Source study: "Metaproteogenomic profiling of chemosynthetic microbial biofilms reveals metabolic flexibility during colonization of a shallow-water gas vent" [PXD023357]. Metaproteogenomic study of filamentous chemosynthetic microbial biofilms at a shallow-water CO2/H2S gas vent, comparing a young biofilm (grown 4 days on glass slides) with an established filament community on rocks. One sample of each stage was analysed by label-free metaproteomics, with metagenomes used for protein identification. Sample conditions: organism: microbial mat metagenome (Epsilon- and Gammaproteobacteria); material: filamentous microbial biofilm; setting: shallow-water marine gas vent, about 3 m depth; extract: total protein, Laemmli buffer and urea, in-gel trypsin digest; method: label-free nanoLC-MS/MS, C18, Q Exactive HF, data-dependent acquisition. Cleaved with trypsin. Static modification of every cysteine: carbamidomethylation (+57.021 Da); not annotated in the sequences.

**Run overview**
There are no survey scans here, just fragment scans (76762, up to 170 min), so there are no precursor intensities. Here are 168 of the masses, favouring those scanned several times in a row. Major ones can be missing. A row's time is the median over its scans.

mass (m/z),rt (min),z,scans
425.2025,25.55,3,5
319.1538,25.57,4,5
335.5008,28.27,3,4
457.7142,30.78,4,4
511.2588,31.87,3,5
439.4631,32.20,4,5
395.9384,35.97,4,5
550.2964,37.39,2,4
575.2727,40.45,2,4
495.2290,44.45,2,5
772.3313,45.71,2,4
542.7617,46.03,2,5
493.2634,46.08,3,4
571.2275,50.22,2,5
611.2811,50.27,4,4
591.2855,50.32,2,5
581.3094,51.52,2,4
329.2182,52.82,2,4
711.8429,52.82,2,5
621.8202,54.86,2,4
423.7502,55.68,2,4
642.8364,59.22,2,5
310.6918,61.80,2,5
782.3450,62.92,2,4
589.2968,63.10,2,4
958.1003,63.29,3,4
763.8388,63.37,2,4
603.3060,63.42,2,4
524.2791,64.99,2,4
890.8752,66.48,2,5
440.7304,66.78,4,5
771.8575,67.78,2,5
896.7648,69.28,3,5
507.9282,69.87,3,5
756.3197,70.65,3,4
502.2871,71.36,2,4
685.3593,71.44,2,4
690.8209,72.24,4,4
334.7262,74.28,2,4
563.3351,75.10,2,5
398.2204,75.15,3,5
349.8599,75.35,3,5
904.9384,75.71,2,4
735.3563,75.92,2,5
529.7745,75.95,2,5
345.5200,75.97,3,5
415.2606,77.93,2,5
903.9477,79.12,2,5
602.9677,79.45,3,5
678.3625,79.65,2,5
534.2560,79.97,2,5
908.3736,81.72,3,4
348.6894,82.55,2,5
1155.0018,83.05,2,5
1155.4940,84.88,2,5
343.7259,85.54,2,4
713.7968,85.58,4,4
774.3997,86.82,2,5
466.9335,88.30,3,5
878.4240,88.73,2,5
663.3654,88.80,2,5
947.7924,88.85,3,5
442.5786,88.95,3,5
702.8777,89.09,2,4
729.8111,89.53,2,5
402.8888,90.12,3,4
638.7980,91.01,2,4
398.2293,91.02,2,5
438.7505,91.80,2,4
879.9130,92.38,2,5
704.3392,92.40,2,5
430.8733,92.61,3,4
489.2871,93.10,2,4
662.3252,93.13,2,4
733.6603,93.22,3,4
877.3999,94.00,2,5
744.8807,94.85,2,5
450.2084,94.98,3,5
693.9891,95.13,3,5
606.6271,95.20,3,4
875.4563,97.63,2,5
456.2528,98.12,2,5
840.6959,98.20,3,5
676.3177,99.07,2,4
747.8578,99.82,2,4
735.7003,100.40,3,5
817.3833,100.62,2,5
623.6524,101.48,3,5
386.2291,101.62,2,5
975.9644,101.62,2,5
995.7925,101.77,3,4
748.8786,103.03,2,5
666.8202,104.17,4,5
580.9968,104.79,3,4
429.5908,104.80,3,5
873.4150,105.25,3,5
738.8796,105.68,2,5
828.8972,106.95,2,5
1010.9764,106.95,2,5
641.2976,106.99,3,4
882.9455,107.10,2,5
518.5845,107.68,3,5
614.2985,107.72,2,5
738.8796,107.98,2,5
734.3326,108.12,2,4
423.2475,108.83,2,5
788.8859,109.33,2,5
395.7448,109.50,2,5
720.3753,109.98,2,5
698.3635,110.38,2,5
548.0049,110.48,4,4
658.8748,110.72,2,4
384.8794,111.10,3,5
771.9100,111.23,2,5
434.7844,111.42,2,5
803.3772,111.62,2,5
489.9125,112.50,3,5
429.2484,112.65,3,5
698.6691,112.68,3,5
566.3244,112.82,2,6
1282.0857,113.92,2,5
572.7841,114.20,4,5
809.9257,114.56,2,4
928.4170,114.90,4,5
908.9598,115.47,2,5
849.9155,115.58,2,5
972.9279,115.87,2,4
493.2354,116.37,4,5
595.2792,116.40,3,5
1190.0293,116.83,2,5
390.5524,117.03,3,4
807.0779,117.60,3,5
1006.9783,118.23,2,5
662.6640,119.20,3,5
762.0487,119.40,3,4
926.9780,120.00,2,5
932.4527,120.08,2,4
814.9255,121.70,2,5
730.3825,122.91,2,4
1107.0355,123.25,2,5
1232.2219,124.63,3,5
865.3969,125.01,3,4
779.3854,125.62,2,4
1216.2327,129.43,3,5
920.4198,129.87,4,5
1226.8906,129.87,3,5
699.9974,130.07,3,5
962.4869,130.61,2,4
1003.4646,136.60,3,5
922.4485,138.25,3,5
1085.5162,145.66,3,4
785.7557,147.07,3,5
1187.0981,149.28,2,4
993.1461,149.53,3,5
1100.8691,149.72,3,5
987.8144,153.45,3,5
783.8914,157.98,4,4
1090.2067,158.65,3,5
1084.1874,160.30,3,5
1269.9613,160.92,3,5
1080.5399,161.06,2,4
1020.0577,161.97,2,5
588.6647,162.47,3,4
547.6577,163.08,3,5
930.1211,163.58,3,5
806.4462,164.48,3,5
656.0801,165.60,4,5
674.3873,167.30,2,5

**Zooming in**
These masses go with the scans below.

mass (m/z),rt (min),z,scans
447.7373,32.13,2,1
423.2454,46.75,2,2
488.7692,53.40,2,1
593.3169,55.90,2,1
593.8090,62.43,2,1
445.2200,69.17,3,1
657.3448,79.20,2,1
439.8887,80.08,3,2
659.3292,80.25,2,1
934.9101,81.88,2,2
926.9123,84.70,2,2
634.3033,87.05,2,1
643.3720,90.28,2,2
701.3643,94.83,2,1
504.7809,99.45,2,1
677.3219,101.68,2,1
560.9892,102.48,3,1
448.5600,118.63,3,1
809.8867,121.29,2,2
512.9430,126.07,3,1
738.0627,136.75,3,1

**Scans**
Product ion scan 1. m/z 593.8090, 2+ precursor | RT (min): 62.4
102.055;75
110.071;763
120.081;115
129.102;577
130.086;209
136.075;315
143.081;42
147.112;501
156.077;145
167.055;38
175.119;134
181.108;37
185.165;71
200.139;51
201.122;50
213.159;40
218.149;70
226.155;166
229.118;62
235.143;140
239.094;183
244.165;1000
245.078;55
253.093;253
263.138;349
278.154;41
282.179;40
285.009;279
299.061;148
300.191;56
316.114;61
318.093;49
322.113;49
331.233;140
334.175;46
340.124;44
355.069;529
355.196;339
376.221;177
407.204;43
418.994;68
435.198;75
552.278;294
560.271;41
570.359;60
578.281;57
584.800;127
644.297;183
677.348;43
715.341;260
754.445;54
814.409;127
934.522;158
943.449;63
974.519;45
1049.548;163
Best hit: HN(deam)SIVYVEPK, probability 0.99
Assignments: imm. E (102.055), imm. H (110.071), y1-H2O (129.102), y1-NH3 (130.086), imm. Y (136.075), y1 (147.112), internal-IV-CO (185.165), internal-SI (201.122), internal-IV (213.159), y2-H2O (226.155), internal-VE (229.118), internal-VY-CO (235.143), y2 (244.165), b2 (253.093), internal-VY (263.138), internal-SIV-H2O (282.179), internal-SIV (300.191), b3-H2O (322.113), b3 (340.124), y3-H2O (355.196), internal-IVY (376.221), b4-H2O (435.198), b5 (552.278), prec-H2O++ (584.800), b6 (715.341), b7 (814.409), y8 (934.522), b8 (943.449), y9 (1049.548)

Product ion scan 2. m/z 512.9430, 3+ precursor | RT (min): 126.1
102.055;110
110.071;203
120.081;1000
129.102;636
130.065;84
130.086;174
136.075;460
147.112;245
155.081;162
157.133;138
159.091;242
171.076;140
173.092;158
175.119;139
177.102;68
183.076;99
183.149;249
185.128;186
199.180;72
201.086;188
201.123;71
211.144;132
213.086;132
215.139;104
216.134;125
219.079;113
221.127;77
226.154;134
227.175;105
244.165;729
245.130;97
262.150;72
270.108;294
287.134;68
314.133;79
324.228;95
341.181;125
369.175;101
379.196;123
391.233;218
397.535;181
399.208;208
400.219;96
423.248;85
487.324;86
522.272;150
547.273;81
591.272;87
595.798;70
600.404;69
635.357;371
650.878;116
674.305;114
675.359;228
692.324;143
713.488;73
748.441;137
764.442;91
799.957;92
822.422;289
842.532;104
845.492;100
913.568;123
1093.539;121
Best hit: SKYPDTPIIMFPK, probability 0.99
Assignments: imm. F (120.081), y1-H2O (129.102), y1-NH3 (130.086), imm. Y (136.075), y1 (147.112), b2 (216.134), y2-H2O (226.154), y2 (244.165), b5-H2O++ (287.134), internal-PDT (314.133), internal-PII (324.228), b3 (379.196), y3 (391.233), y7++ (423.248), y4 (522.272), b5 (591.272), y5 (635.357), b6-H2O (674.305), b6 (692.324), y6 (748.441), y7 (845.492)
Likely interfering peptide: EAFPGDVFYLHSR (3+, m/z 513.25): y1 (175.119), b2 (201.086), y2 (262.150), y3 (399.208), y5 (675.359), y6 (822.422), y9 (1093.539)

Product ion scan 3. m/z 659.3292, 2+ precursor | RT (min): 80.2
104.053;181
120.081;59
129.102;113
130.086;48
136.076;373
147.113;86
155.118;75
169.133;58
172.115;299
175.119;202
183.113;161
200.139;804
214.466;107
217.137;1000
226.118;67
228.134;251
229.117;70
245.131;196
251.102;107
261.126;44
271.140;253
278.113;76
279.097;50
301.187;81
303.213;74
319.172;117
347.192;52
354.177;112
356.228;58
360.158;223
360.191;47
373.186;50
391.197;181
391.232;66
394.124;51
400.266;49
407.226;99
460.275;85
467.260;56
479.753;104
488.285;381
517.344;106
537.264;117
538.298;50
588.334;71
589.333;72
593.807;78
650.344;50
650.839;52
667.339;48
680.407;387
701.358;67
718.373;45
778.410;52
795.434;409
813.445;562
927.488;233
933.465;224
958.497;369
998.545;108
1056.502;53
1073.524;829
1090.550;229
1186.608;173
Best hit: MLDYDYTIKR, probability 0.99
Assignments: imm. M (104.053), imm. Y (136.076), y1 (175.119), a2 (217.137), internal-LD (229.117), b2 (245.131), internal-DY-CO (251.102), internal-DY (279.097), y2 (303.213), b3 (360.158), internal-DYD (394.124), y7++ (479.753), y4 (517.344), y8++ (537.264), y9++ (593.807), y5 (680.407), y6-NH3 (778.410), y6 (795.434), y7 (958.497), y8-NH3 (1056.502), y8 (1073.524), y9 (1186.608)

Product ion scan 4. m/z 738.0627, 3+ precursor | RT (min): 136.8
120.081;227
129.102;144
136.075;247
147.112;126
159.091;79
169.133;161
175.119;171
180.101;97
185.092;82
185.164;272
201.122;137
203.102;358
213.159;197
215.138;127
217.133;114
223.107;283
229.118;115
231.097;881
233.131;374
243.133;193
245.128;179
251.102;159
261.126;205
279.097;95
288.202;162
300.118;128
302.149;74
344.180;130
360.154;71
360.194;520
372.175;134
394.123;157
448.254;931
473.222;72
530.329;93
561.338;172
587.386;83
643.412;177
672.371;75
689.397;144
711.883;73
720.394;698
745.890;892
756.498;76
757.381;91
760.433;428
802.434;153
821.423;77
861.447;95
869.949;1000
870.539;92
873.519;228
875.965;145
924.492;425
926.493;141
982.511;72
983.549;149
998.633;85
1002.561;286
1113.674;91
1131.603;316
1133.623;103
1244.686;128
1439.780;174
Best hit: VLM(ox)IPSDPNDDKNIILELR isolated at M+1, probability 0.99
Assignments: y1 (175.119), a2 (185.164), b2 (213.159), y2 (288.202), internal-PSD (300.118), b3 (360.194), y4 (530.329), y5 (643.412), y12-NH3++ (711.883), y12++ (720.394), y6 (756.498), y14++ (821.423), y15++ (869.949), y7 (870.539), y16++ (926.493), y8 (998.633), y12 (1439.780)

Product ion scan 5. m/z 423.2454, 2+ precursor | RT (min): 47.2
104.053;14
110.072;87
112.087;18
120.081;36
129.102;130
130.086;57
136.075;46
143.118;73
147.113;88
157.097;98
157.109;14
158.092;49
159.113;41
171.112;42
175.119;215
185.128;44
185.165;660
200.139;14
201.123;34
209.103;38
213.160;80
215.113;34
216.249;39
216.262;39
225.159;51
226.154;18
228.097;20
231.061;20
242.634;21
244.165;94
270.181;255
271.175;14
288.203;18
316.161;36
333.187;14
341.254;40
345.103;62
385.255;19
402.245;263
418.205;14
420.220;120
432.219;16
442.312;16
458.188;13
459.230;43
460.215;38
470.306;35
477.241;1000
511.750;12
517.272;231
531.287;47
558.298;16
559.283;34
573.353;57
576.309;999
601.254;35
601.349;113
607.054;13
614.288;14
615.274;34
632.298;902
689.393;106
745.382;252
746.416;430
Best hit: VGIVGSTGR, probability 0.99
Assignments: imm. R-NH3 (112.087), a2 (129.102), internal-GI-CO (143.118), b2 (157.097), y1-H2O (157.109), y1-NH3 (158.092), internal-GI (171.112), y1 (175.119), internal-IV-CO (185.165), internal-IV (213.160), y2-NH3 (215.113), b3 (270.181), y3-NH3 (316.161), y3 (333.187), y4 (420.220), y5-H2O (459.230), y5-NH3 (460.215), y5 (477.241), y6-H2O (558.298), y6-NH3 (559.283), y6 (576.309), y7 (689.393), y8 (746.416)

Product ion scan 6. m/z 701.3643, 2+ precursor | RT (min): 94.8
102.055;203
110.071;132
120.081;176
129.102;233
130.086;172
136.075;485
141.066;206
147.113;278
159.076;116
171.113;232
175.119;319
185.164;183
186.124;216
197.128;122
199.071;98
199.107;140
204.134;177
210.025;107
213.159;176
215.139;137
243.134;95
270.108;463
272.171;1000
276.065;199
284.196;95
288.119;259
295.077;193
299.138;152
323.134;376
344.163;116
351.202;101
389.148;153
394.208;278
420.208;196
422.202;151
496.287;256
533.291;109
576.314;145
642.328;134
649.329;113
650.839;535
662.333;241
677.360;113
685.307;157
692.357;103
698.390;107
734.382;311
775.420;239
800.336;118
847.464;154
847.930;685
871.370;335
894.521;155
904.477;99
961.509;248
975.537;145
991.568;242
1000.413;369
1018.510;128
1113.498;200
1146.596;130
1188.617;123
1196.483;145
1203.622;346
Best hit: EPNVNLGTGPAFGK isolated at M+1, probability 0.99
Assignments: a1 (102.055), imm. F (120.081), y1-H2O (129.102), y1-NH3 (130.086), y1 (147.113), y2-H2O (186.124), a2 (199.107), y2 (204.134), b3-H2O (323.134), y3 (351.202), b4-H2O (422.202), y6 (576.314), b6-H2O (649.329), y7 (677.360), y8 (734.382), y9 (847.464), y10 (961.509)

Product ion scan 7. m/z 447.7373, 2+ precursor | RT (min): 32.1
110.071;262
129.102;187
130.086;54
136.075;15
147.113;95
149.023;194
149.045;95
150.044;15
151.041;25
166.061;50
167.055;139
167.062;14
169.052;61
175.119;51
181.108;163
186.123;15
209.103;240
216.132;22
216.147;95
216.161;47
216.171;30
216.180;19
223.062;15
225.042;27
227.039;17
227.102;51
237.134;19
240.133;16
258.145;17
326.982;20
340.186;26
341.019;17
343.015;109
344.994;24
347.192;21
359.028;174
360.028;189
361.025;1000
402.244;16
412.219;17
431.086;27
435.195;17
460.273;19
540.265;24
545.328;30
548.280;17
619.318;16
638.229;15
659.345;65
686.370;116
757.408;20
Best hit: HAPEIAEK, probability 0.99
Assignments: imm. H (110.071), y1-H2O (129.102), y1-NH3 (130.086), y1 (147.113), a2 (181.108), b2 (209.103), y2-H2O (258.145), internal-PEI (340.186), y3 (347.192), b4 (435.195), y4 (460.273), internal-PEIAE (540.265), b5 (548.280), b6 (619.318), y6 (686.370), y7 (757.408)

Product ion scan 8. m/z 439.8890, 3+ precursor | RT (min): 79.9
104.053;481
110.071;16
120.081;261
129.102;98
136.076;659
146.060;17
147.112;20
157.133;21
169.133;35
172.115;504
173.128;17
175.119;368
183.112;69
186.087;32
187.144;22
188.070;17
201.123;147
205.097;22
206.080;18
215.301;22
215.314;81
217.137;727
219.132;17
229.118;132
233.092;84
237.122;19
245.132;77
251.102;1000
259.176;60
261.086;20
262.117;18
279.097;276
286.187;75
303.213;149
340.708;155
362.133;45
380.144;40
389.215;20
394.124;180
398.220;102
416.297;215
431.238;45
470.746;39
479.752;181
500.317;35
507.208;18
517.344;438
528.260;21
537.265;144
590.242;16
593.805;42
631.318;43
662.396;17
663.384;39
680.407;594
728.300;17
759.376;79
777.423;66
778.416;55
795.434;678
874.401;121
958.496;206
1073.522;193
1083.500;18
Same neutral mass as scan 3, at another charge and at about the same time. The peaks in common include that scan's y4, y5, y6, y7, y7++, y8, y8++ and y9++.
Best hit: MLDYDYTIKR, probability 0.99
Assignments: imm. M (104.053), imm. Y (136.076), y1 (175.119), internal-LD-CO (201.123), a2 (217.137), internal-LD (229.118), b2 (245.132), internal-DY-CO (251.102), y4++ (259.176), internal-DY (279.097), y2-NH3 (286.187), y2 (303.213), y5++ (340.708), internal-DYT-H2O (362.133), internal-DYT (380.144), y6-H2O++ (389.215), internal-DYD (394.124), y6++ (398.220), y3 (416.297), y7-H2O++ (470.746), y7++ (479.752), y4-NH3 (500.317), internal-LDYD (507.208), y4 (517.344), y8-H2O++ (528.260), y8++ (537.265), y9++ (593.805), y5-H2O (662.396), y5-NH3 (663.384), y5 (680.407), y6-H2O (777.423), y6 (795.434), y7 (958.496), y8 (1073.522)
Likely interfering peptide: FGGAIDGAAEHFK (3+, m/z 440.55): y1 (147.112), b2 (205.097), b3 (262.117), y3 (431.238), y5 (631.318), y7 (759.376), y8 (874.401)

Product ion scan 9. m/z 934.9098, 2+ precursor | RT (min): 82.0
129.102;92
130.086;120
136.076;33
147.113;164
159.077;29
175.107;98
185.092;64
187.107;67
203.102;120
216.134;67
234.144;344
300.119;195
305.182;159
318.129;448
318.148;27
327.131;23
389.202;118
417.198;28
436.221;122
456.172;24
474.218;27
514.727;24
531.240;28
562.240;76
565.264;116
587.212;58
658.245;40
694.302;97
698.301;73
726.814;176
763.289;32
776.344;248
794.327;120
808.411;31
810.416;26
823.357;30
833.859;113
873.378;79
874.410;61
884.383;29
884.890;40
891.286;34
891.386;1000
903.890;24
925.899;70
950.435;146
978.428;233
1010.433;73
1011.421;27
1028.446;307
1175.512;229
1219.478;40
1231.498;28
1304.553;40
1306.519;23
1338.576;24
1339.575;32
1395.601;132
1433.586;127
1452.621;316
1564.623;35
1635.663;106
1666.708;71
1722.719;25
Best hit: AQDVGGYFHPNDEM(ox)AAK isolated at M+3, probability 0.65; AQ(deam)DVGGYFHPNDEM(ox)AAK isolated at M+2, probability 0.20
Assignments, assuming the first: y1-H2O (129.102), y1-NH3 (130.086), imm. Y (136.076), y1 (147.113), internal-PND (327.131), y4 (436.221), internal-PNDE (456.172), y9++ (514.727), y5 (565.264), y12++ (698.301), y13++ (726.814), y14++ (776.344), y7 (794.327), y15++ (833.859), y8-H2O (873.378), y8 (891.386), y9-H2O (1010.433), y9-NH3 (1011.421), y9 (1028.446), y10 (1175.512), y11 (1338.576), y11 13C (1339.575), y12 (1395.601), y13 (1452.621), y15 (1666.708)

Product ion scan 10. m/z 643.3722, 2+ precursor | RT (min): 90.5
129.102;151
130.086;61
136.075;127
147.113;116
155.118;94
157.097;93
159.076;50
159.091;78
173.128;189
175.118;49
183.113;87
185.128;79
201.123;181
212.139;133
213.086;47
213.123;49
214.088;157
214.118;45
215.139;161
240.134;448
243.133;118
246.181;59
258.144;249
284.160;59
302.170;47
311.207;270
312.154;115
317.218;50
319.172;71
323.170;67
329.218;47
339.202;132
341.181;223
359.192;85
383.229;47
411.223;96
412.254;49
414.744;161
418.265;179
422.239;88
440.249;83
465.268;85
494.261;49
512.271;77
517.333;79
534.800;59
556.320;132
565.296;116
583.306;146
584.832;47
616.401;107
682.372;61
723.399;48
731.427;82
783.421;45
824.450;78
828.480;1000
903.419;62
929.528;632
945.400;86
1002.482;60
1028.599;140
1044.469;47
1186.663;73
Best hit: VGTVTPDVVTAVK, probability 0.99
Assignments: a2 (129.102), y1-NH3 (130.086), y1 (147.113), b2 (157.097), internal-GT (159.076), internal-TV-CO (173.128), internal-TV-H2O (183.113), internal-TV (201.123), internal-PD (213.086), b3-H2O (240.134), y2 (246.181), b3 (258.144), internal-TVT-H2O (284.160), internal-TVT (302.170), internal-PDV (312.154), y3 (317.218), b4-H2O (339.202), internal-GTVT (359.192), internal-PDVV (411.223), y8++ (414.744), y4 (418.265), b5-H2O (440.249), y9++ (465.268), internal-PDVVT (512.271), y5 (517.333), y11-H2O++ (556.320), internal-PDVVTA (583.306), y12-H2O++ (584.832), y6 (616.401), y7 (731.427), y8 (828.480), y9 (929.528), y10 (1028.599), y12 (1186.663)

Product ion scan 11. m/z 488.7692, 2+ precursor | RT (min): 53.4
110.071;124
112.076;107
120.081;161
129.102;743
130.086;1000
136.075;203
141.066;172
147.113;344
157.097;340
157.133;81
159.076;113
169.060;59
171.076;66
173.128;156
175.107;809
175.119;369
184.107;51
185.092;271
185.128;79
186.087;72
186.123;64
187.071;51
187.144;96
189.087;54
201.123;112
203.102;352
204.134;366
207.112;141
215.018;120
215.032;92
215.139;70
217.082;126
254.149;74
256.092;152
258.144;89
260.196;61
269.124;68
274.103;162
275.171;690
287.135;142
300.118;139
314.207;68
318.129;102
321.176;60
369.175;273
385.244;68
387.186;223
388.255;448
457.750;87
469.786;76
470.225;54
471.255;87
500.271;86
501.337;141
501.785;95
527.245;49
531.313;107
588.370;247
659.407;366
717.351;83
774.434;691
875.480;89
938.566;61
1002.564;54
Best hit: TTDASIIAGK, probability 0.99
Assignments: y1-H2O (129.102), y1-NH3 (130.086), internal-AS-H2O (141.066), y1 (147.113), internal-IA-CO (157.133), internal-AS (159.076), internal-SI-CO (173.128), a2 (175.107), b2-H2O (185.092), internal-IA (185.128), y2-H2O (186.123), internal-DA (187.071), internal-TD-CO (189.087), internal-SI (201.123), b2 (203.102), y2 (204.134), internal-TD (217.082), internal-DAS-H2O (256.092), y3-NH3 (258.144), internal-DAS (274.103), y3 (275.171), b3-H2O (300.118), internal-SII (314.207), b3 (318.129), internal-ASII (385.244), internal-DASI (387.186), y4 (388.255), y5 (501.337), y6 (588.370), y7 (659.407), y8 (774.434), y9 (875.480)

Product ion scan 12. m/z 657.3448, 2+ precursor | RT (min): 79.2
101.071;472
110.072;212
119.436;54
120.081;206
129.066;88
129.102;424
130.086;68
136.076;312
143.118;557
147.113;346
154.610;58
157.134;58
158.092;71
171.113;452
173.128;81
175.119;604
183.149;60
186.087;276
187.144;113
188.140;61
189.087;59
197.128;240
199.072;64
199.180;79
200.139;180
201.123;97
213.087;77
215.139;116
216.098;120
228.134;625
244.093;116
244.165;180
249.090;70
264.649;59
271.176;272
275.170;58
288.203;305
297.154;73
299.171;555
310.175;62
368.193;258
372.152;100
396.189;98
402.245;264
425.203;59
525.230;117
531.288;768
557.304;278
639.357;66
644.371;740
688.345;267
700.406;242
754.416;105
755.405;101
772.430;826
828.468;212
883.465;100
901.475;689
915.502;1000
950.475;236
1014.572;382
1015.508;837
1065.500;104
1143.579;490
Best hit: GLGANEQVE(me)NLR, probability 0.30
Assignments: imm. Q (101.071), internal-GA (129.066), a2 (143.118), y1-NH3 (158.092), b2 (171.113), y1 (175.119), internal-AN (186.087), a3 (200.139), internal-NE-CO (216.098), b3 (228.134), internal-NE (244.093), y2-NH3 (271.176), y2 (288.203), b4 (299.171), internal-NEQ (372.152), b5-NH3 (396.189), y3 (402.245), b6-NH3 (525.230), y5 (644.371), y6-H2O (754.416), y6-NH3 (755.405), y6 (772.430), y7-H2O (883.465), y7 (901.475), y8 (1015.508), y10 (1143.579)

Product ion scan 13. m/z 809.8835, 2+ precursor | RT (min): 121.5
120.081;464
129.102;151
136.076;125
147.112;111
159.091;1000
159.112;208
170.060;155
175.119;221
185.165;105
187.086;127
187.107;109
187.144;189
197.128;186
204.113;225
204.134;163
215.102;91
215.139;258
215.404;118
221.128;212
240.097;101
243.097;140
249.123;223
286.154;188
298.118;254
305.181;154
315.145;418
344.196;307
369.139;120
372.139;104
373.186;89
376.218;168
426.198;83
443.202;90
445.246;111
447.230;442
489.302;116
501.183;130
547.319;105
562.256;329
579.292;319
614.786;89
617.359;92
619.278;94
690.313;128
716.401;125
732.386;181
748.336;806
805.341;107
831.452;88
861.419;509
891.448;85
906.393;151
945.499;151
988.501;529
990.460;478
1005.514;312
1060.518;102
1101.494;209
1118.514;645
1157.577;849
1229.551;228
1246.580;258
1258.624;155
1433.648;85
Best hit: SVWQQEIWDSNAR, probability 0.99
Assignments: imm. W (159.091), a2 (159.112), y1 (175.119), b2 (187.107), b3 (373.186), internal-WQQ (443.202), y4 (447.230), y5 (562.256), y10-H2O++ (614.786), y6 (748.336), y7 (861.419), y8 (990.460), y9-NH3 (1101.494), y9 (1118.514), y10-NH3 (1229.551), y10 (1246.580)

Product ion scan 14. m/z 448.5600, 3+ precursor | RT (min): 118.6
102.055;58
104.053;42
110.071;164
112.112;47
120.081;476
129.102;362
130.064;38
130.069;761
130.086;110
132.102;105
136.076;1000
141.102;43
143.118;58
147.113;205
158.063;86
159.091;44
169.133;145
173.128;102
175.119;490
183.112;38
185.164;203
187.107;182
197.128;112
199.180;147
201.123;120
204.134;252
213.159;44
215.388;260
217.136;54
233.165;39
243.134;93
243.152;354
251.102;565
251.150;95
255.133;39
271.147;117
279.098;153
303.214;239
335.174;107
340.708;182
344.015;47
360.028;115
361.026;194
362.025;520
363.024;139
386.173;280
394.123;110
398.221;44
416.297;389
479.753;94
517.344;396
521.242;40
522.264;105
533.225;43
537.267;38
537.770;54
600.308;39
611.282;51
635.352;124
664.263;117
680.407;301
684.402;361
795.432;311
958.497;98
Against scan 8, this peptide measures about 26.01 Da heavier. The peaks in common include scan 8's y4, y5, y5++, y6, y6++, y7, y7++ and y8++. Shifted by that mass: that scan's b2 to 271.147.
Best hit: (+26)-MLDYDYTIKR, probability 0.85
Assignments: imm. M (104.053), a1 (130.069), imm. Y (136.076), b1 (158.063), y1 (175.119), a2 (243.152), internal-DY-CO (251.102), b2 (271.147), internal-DY (279.098), y2 (303.214), y5++ (340.708), b3 (386.173), internal-DYD (394.123), y6++ (398.221), y3 (416.297), y7++ (479.753), y4 (517.344), y8++ (537.267), b5 (664.263), y5 (680.407), y6 (795.432), y7 (958.497)

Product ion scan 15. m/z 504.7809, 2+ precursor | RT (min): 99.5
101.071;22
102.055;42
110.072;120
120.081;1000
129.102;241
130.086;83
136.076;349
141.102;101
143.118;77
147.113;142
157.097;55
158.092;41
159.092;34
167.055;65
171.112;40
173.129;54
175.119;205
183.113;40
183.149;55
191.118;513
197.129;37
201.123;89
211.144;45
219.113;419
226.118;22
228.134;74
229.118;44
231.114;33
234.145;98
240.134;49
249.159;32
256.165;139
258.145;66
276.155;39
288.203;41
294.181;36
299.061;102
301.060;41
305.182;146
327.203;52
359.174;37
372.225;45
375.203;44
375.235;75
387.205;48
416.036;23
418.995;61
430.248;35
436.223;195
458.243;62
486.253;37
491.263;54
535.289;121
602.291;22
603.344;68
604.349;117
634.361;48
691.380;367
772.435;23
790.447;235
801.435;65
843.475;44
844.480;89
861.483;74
Best hit: FAVGVVMASK, probability 0.99
Assignments: imm. F (120.081), y1-H2O (129.102), y1-NH3 (130.086), internal-AV-CO (143.118), y1 (147.113), internal-VG (157.097), internal-AV (171.112), a2 (191.118), b2 (219.113), internal-AVG (228.134), internal-VM (231.114), y2 (234.145), internal-VGV (256.165), y3 (305.182), internal-AVGV (327.203), b4 (375.203), internal-GVVM (387.205), y4 (436.223), y5 (535.289), y6 (634.361), y7 (691.380), y8-H2O (772.435), y8 (790.447), y9-H2O (843.475), y9 (861.483)

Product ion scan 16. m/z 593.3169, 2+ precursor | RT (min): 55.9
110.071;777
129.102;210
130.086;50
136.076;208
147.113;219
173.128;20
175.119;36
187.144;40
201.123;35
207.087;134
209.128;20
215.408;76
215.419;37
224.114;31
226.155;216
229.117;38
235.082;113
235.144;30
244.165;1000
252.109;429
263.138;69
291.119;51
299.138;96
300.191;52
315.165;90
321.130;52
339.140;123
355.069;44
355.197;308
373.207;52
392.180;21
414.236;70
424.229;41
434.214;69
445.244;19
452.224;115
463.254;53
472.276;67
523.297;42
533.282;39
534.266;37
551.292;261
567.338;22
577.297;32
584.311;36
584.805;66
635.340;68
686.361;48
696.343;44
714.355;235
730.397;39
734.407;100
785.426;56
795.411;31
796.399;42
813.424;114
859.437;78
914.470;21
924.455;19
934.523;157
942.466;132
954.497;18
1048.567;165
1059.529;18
Relative to scan 1, the neutral mass is about 0.98 Da lighter. Shared peaks include scan 1's y1, y2 and y8. Shifted by that mass: scan 1's b2 to 252.109, b3 to 339.140, b5 to 551.292, b6 to 714.355, b7 to 813.424.
Best hit: HNSIVYVEPK, probability 0.99
Assignments: imm. H (110.071), y1-H2O (129.102), y1-NH3 (130.086), imm. Y (136.076), y1 (147.113), internal-SI-CO (173.128), internal-SI (201.123), a2 (224.114), y2-H2O (226.155), internal-VE (229.117), b2-NH3 (235.082), internal-VY-CO (235.144), y2 (244.165), b2 (252.109), internal-VY (263.138), internal-SIV (300.191), internal-NSI (315.165), b3-H2O (321.130), b3 (339.140), y3-H2O (355.197), y3 (373.207), internal-YVE (392.180), internal-NSIV (414.236), a4 (424.229), b4-H2O (434.214), b4 (452.224), internal-SIVY (463.254), y4 (472.276), a5 (523.297), b5-H2O (533.282), b5-NH3 (534.266), b5 (551.292), prec-H2O++ (584.311), prec-NH3++ (584.805), y5 (635.340), a6 (686.361), b6-H2O (696.343), b6 (714.355), y6 (734.407), a7 (785.426), b7-H2O (795.411), b7-NH3 (796.399), b7 (813.424), a8 (914.470), b8-H2O (924.455), y8 (934.523), b8 (942.466), y9 (1048.567)

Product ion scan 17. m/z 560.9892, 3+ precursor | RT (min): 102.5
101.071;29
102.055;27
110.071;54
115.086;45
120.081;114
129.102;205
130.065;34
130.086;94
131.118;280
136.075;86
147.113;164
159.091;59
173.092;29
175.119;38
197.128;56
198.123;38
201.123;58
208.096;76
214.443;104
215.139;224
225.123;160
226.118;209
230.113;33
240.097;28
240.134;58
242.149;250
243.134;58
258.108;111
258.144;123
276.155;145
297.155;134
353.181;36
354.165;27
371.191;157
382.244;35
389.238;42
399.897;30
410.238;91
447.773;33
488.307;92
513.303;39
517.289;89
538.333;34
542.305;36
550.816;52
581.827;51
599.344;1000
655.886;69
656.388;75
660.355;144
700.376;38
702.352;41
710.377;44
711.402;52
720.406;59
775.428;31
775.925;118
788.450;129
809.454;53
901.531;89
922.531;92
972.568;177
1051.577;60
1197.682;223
Best hit: LQEIPQALKGDVIEK, probability 0.99
Assignments: imm. Q (101.071), imm. E (102.055), y1-H2O (129.102), y1-NH3 (130.086), y1 (147.113), internal-PQ-CO (198.123), internal-EI-CO (215.139), b2-NH3 (225.123), internal-PQ (226.118), internal-QE-CO (230.113), internal-QE-H2O (240.097), b2 (242.149), internal-EI (243.134), internal-QE (258.108), y2-H2O (258.144), y2 (276.155), internal-PQA (297.155), b3-H2O (353.181), b3-NH3 (354.165), b3 (371.191), y3 (389.238), internal-IPQA (410.238), y4 (488.307), internal-PQALK (538.333), y10-NH3++ (542.305), y10++ (550.816), y11++ (599.344), y12++ (655.886), y12++ 13C (656.388), y6 (660.355), y13-H2O++ (711.402), y13++ (720.406), y14-H2O++ (775.428), y14-NH3++ (775.925), y7 (788.450), y8 (901.531), y9 (972.568), y11 (1197.682)

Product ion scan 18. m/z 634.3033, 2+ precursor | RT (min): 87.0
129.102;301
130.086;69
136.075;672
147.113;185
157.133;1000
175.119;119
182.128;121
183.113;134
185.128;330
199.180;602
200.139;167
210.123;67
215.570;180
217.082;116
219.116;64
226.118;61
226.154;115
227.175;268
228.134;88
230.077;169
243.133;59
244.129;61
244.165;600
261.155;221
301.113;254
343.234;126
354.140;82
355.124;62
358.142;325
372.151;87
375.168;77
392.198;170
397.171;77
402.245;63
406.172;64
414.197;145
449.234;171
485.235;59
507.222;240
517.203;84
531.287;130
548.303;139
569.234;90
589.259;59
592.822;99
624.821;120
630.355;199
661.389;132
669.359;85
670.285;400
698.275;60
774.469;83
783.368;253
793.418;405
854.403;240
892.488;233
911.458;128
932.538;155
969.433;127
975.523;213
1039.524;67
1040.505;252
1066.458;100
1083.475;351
Best hit: unknown

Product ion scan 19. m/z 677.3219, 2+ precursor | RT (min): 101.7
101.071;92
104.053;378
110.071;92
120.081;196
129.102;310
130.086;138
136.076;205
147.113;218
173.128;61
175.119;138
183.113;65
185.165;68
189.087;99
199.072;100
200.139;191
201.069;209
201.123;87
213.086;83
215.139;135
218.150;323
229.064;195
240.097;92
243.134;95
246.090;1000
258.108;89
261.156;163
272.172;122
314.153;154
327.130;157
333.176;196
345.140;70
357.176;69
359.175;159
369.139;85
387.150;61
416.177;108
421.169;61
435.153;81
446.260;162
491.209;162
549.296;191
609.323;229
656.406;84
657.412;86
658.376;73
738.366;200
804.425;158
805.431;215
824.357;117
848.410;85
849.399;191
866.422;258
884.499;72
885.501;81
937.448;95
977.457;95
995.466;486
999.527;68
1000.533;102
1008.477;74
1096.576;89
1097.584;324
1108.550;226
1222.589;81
Best hit: MNIEQEYLDAK, probability 0.99
Assignments: imm. Q (101.071), imm. M (104.053), y1-H2O (129.102), y1-NH3 (130.086), imm. Y (136.076), y1 (147.113), y2-H2O (200.139), y2-NH3 (201.123), internal-IE-CO (215.139), y2 (218.150), b2-NH3 (229.064), internal-EQ-H2O (240.097), internal-IE (243.134), b2 (246.090), internal-EQ (258.108), y3 (333.176), internal-NIE (357.176), b3 (359.175), internal-EQE-H2O (369.139), internal-EQE (387.150), internal-QEY (421.169), y4 (446.260), y5 (609.323), y6 (738.366), y7-H2O (848.410), y7-NH3 (849.399), y7 (866.422), y8-H2O (977.457), y8 (995.466), y9 (1108.550), y10 (1222.589)

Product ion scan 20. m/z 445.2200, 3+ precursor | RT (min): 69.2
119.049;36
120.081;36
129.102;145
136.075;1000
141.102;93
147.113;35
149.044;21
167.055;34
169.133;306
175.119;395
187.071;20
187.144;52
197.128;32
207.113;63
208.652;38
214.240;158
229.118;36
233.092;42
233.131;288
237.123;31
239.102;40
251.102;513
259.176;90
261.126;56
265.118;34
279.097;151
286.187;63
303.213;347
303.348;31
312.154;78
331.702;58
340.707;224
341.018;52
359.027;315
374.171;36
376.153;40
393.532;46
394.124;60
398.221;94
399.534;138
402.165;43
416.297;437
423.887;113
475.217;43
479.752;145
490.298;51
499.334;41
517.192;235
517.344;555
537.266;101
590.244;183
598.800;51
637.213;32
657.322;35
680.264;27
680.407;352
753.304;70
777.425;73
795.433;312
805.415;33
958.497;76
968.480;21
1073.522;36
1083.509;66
Compared with scan 8, the neutral mass is about 15.99 Da heavier. The peaks in common include scan 8's y5, y5++, y6, y6++, y7, y7++, y8 and y8++. Shifted by that mass: that scan's b2 to 261.126.
Best hit: M(ox)LDYDYTIKR, probability 0.99
Assignments: imm. Y (136.075), y1 (175.119), b2-CH4SO (197.128), y3++ (208.652), internal-LD (229.118), a2 (233.131), internal-YT-CO (237.123), internal-DY-CO (251.102), y4++ (259.176), b2 (261.126), internal-YT (265.118), internal-DY (279.097), y2-NH3 (286.187), y2 (303.213), b3-CH4SO (312.154), y5-H2O++ (331.702), y5++ (340.707), b3 (376.153), internal-DYD (394.124), y6++ (398.221), y3 (416.297), prec-CH4SO+++ (423.887), b4-CH4SO (475.217), y7++ (479.752), y4-H2O (499.334), y4 (517.344), y8++ (537.266), b5-CH4SO (590.244), y5 (680.407), b6-CH4SO (753.304), y6-H2O (777.425), y6 (795.433), y7 (958.497), y8 (1073.522)

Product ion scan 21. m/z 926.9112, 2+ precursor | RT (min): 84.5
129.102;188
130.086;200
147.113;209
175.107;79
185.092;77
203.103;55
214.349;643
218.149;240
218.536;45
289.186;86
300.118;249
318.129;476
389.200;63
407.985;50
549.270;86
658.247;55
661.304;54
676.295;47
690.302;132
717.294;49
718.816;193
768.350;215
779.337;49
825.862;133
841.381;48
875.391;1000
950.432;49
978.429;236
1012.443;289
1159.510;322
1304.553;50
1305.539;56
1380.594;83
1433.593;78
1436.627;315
Best hit: AQ(deam)DVGGYFHPNDEMAAK isolated at M+2, probability 0.60; AQDVGGYFHPNDEMAAK isolated at M+3, probability 0.30
Assignments, assuming the first: y1-H2O (129.102), y1-NH3 (130.086), y1 (147.113), y2 (218.149), y3 (289.186), y5 (549.270), internal-PNDEMA (658.247), y12++ (690.302), y13++ (718.816), y14++ (768.350), y15++ (825.862), y8 (875.391), y9 (1012.443), y10 (1159.510), y13 (1436.627)

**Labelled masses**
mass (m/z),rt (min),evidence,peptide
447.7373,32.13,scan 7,HAPEIAEK
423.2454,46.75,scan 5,VGIVGSTGR
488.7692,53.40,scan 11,TTDASIIAGK
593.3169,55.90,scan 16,HNSIVYVEPK
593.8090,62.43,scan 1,HN(deam)SIVYVEPK
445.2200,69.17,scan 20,M(ox)LDYDYTIKR
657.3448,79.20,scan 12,GLGANEQVE(me)NLR (only a guess)
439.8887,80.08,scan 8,MLDYDYTIKR
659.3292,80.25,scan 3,MLDYDYTIKR
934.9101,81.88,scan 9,AQDVGGYFHPNDEM(ox)AAK isolated at M+3 (uncertain)
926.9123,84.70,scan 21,AQ(deam)DVGGYFHPNDEMAAK isolated at M+2 (uncertain)
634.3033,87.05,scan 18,unknown
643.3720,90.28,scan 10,VGTVTPDVVTAVK
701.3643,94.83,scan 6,EPNVNLGTGPAFGK isolated at M+1
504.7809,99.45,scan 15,FAVGVVMASK
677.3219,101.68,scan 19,MNIEQEYLDAK
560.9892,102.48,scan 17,LQEIPQALKGDVIEK
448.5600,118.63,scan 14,(+26)-MLDYDYTIKR
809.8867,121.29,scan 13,SVWQQEIWDSNAR
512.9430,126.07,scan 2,SKYPDTPIIMFPK
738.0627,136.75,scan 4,VLM(ox)IPSDPNDDKNIILELR isolated at M+1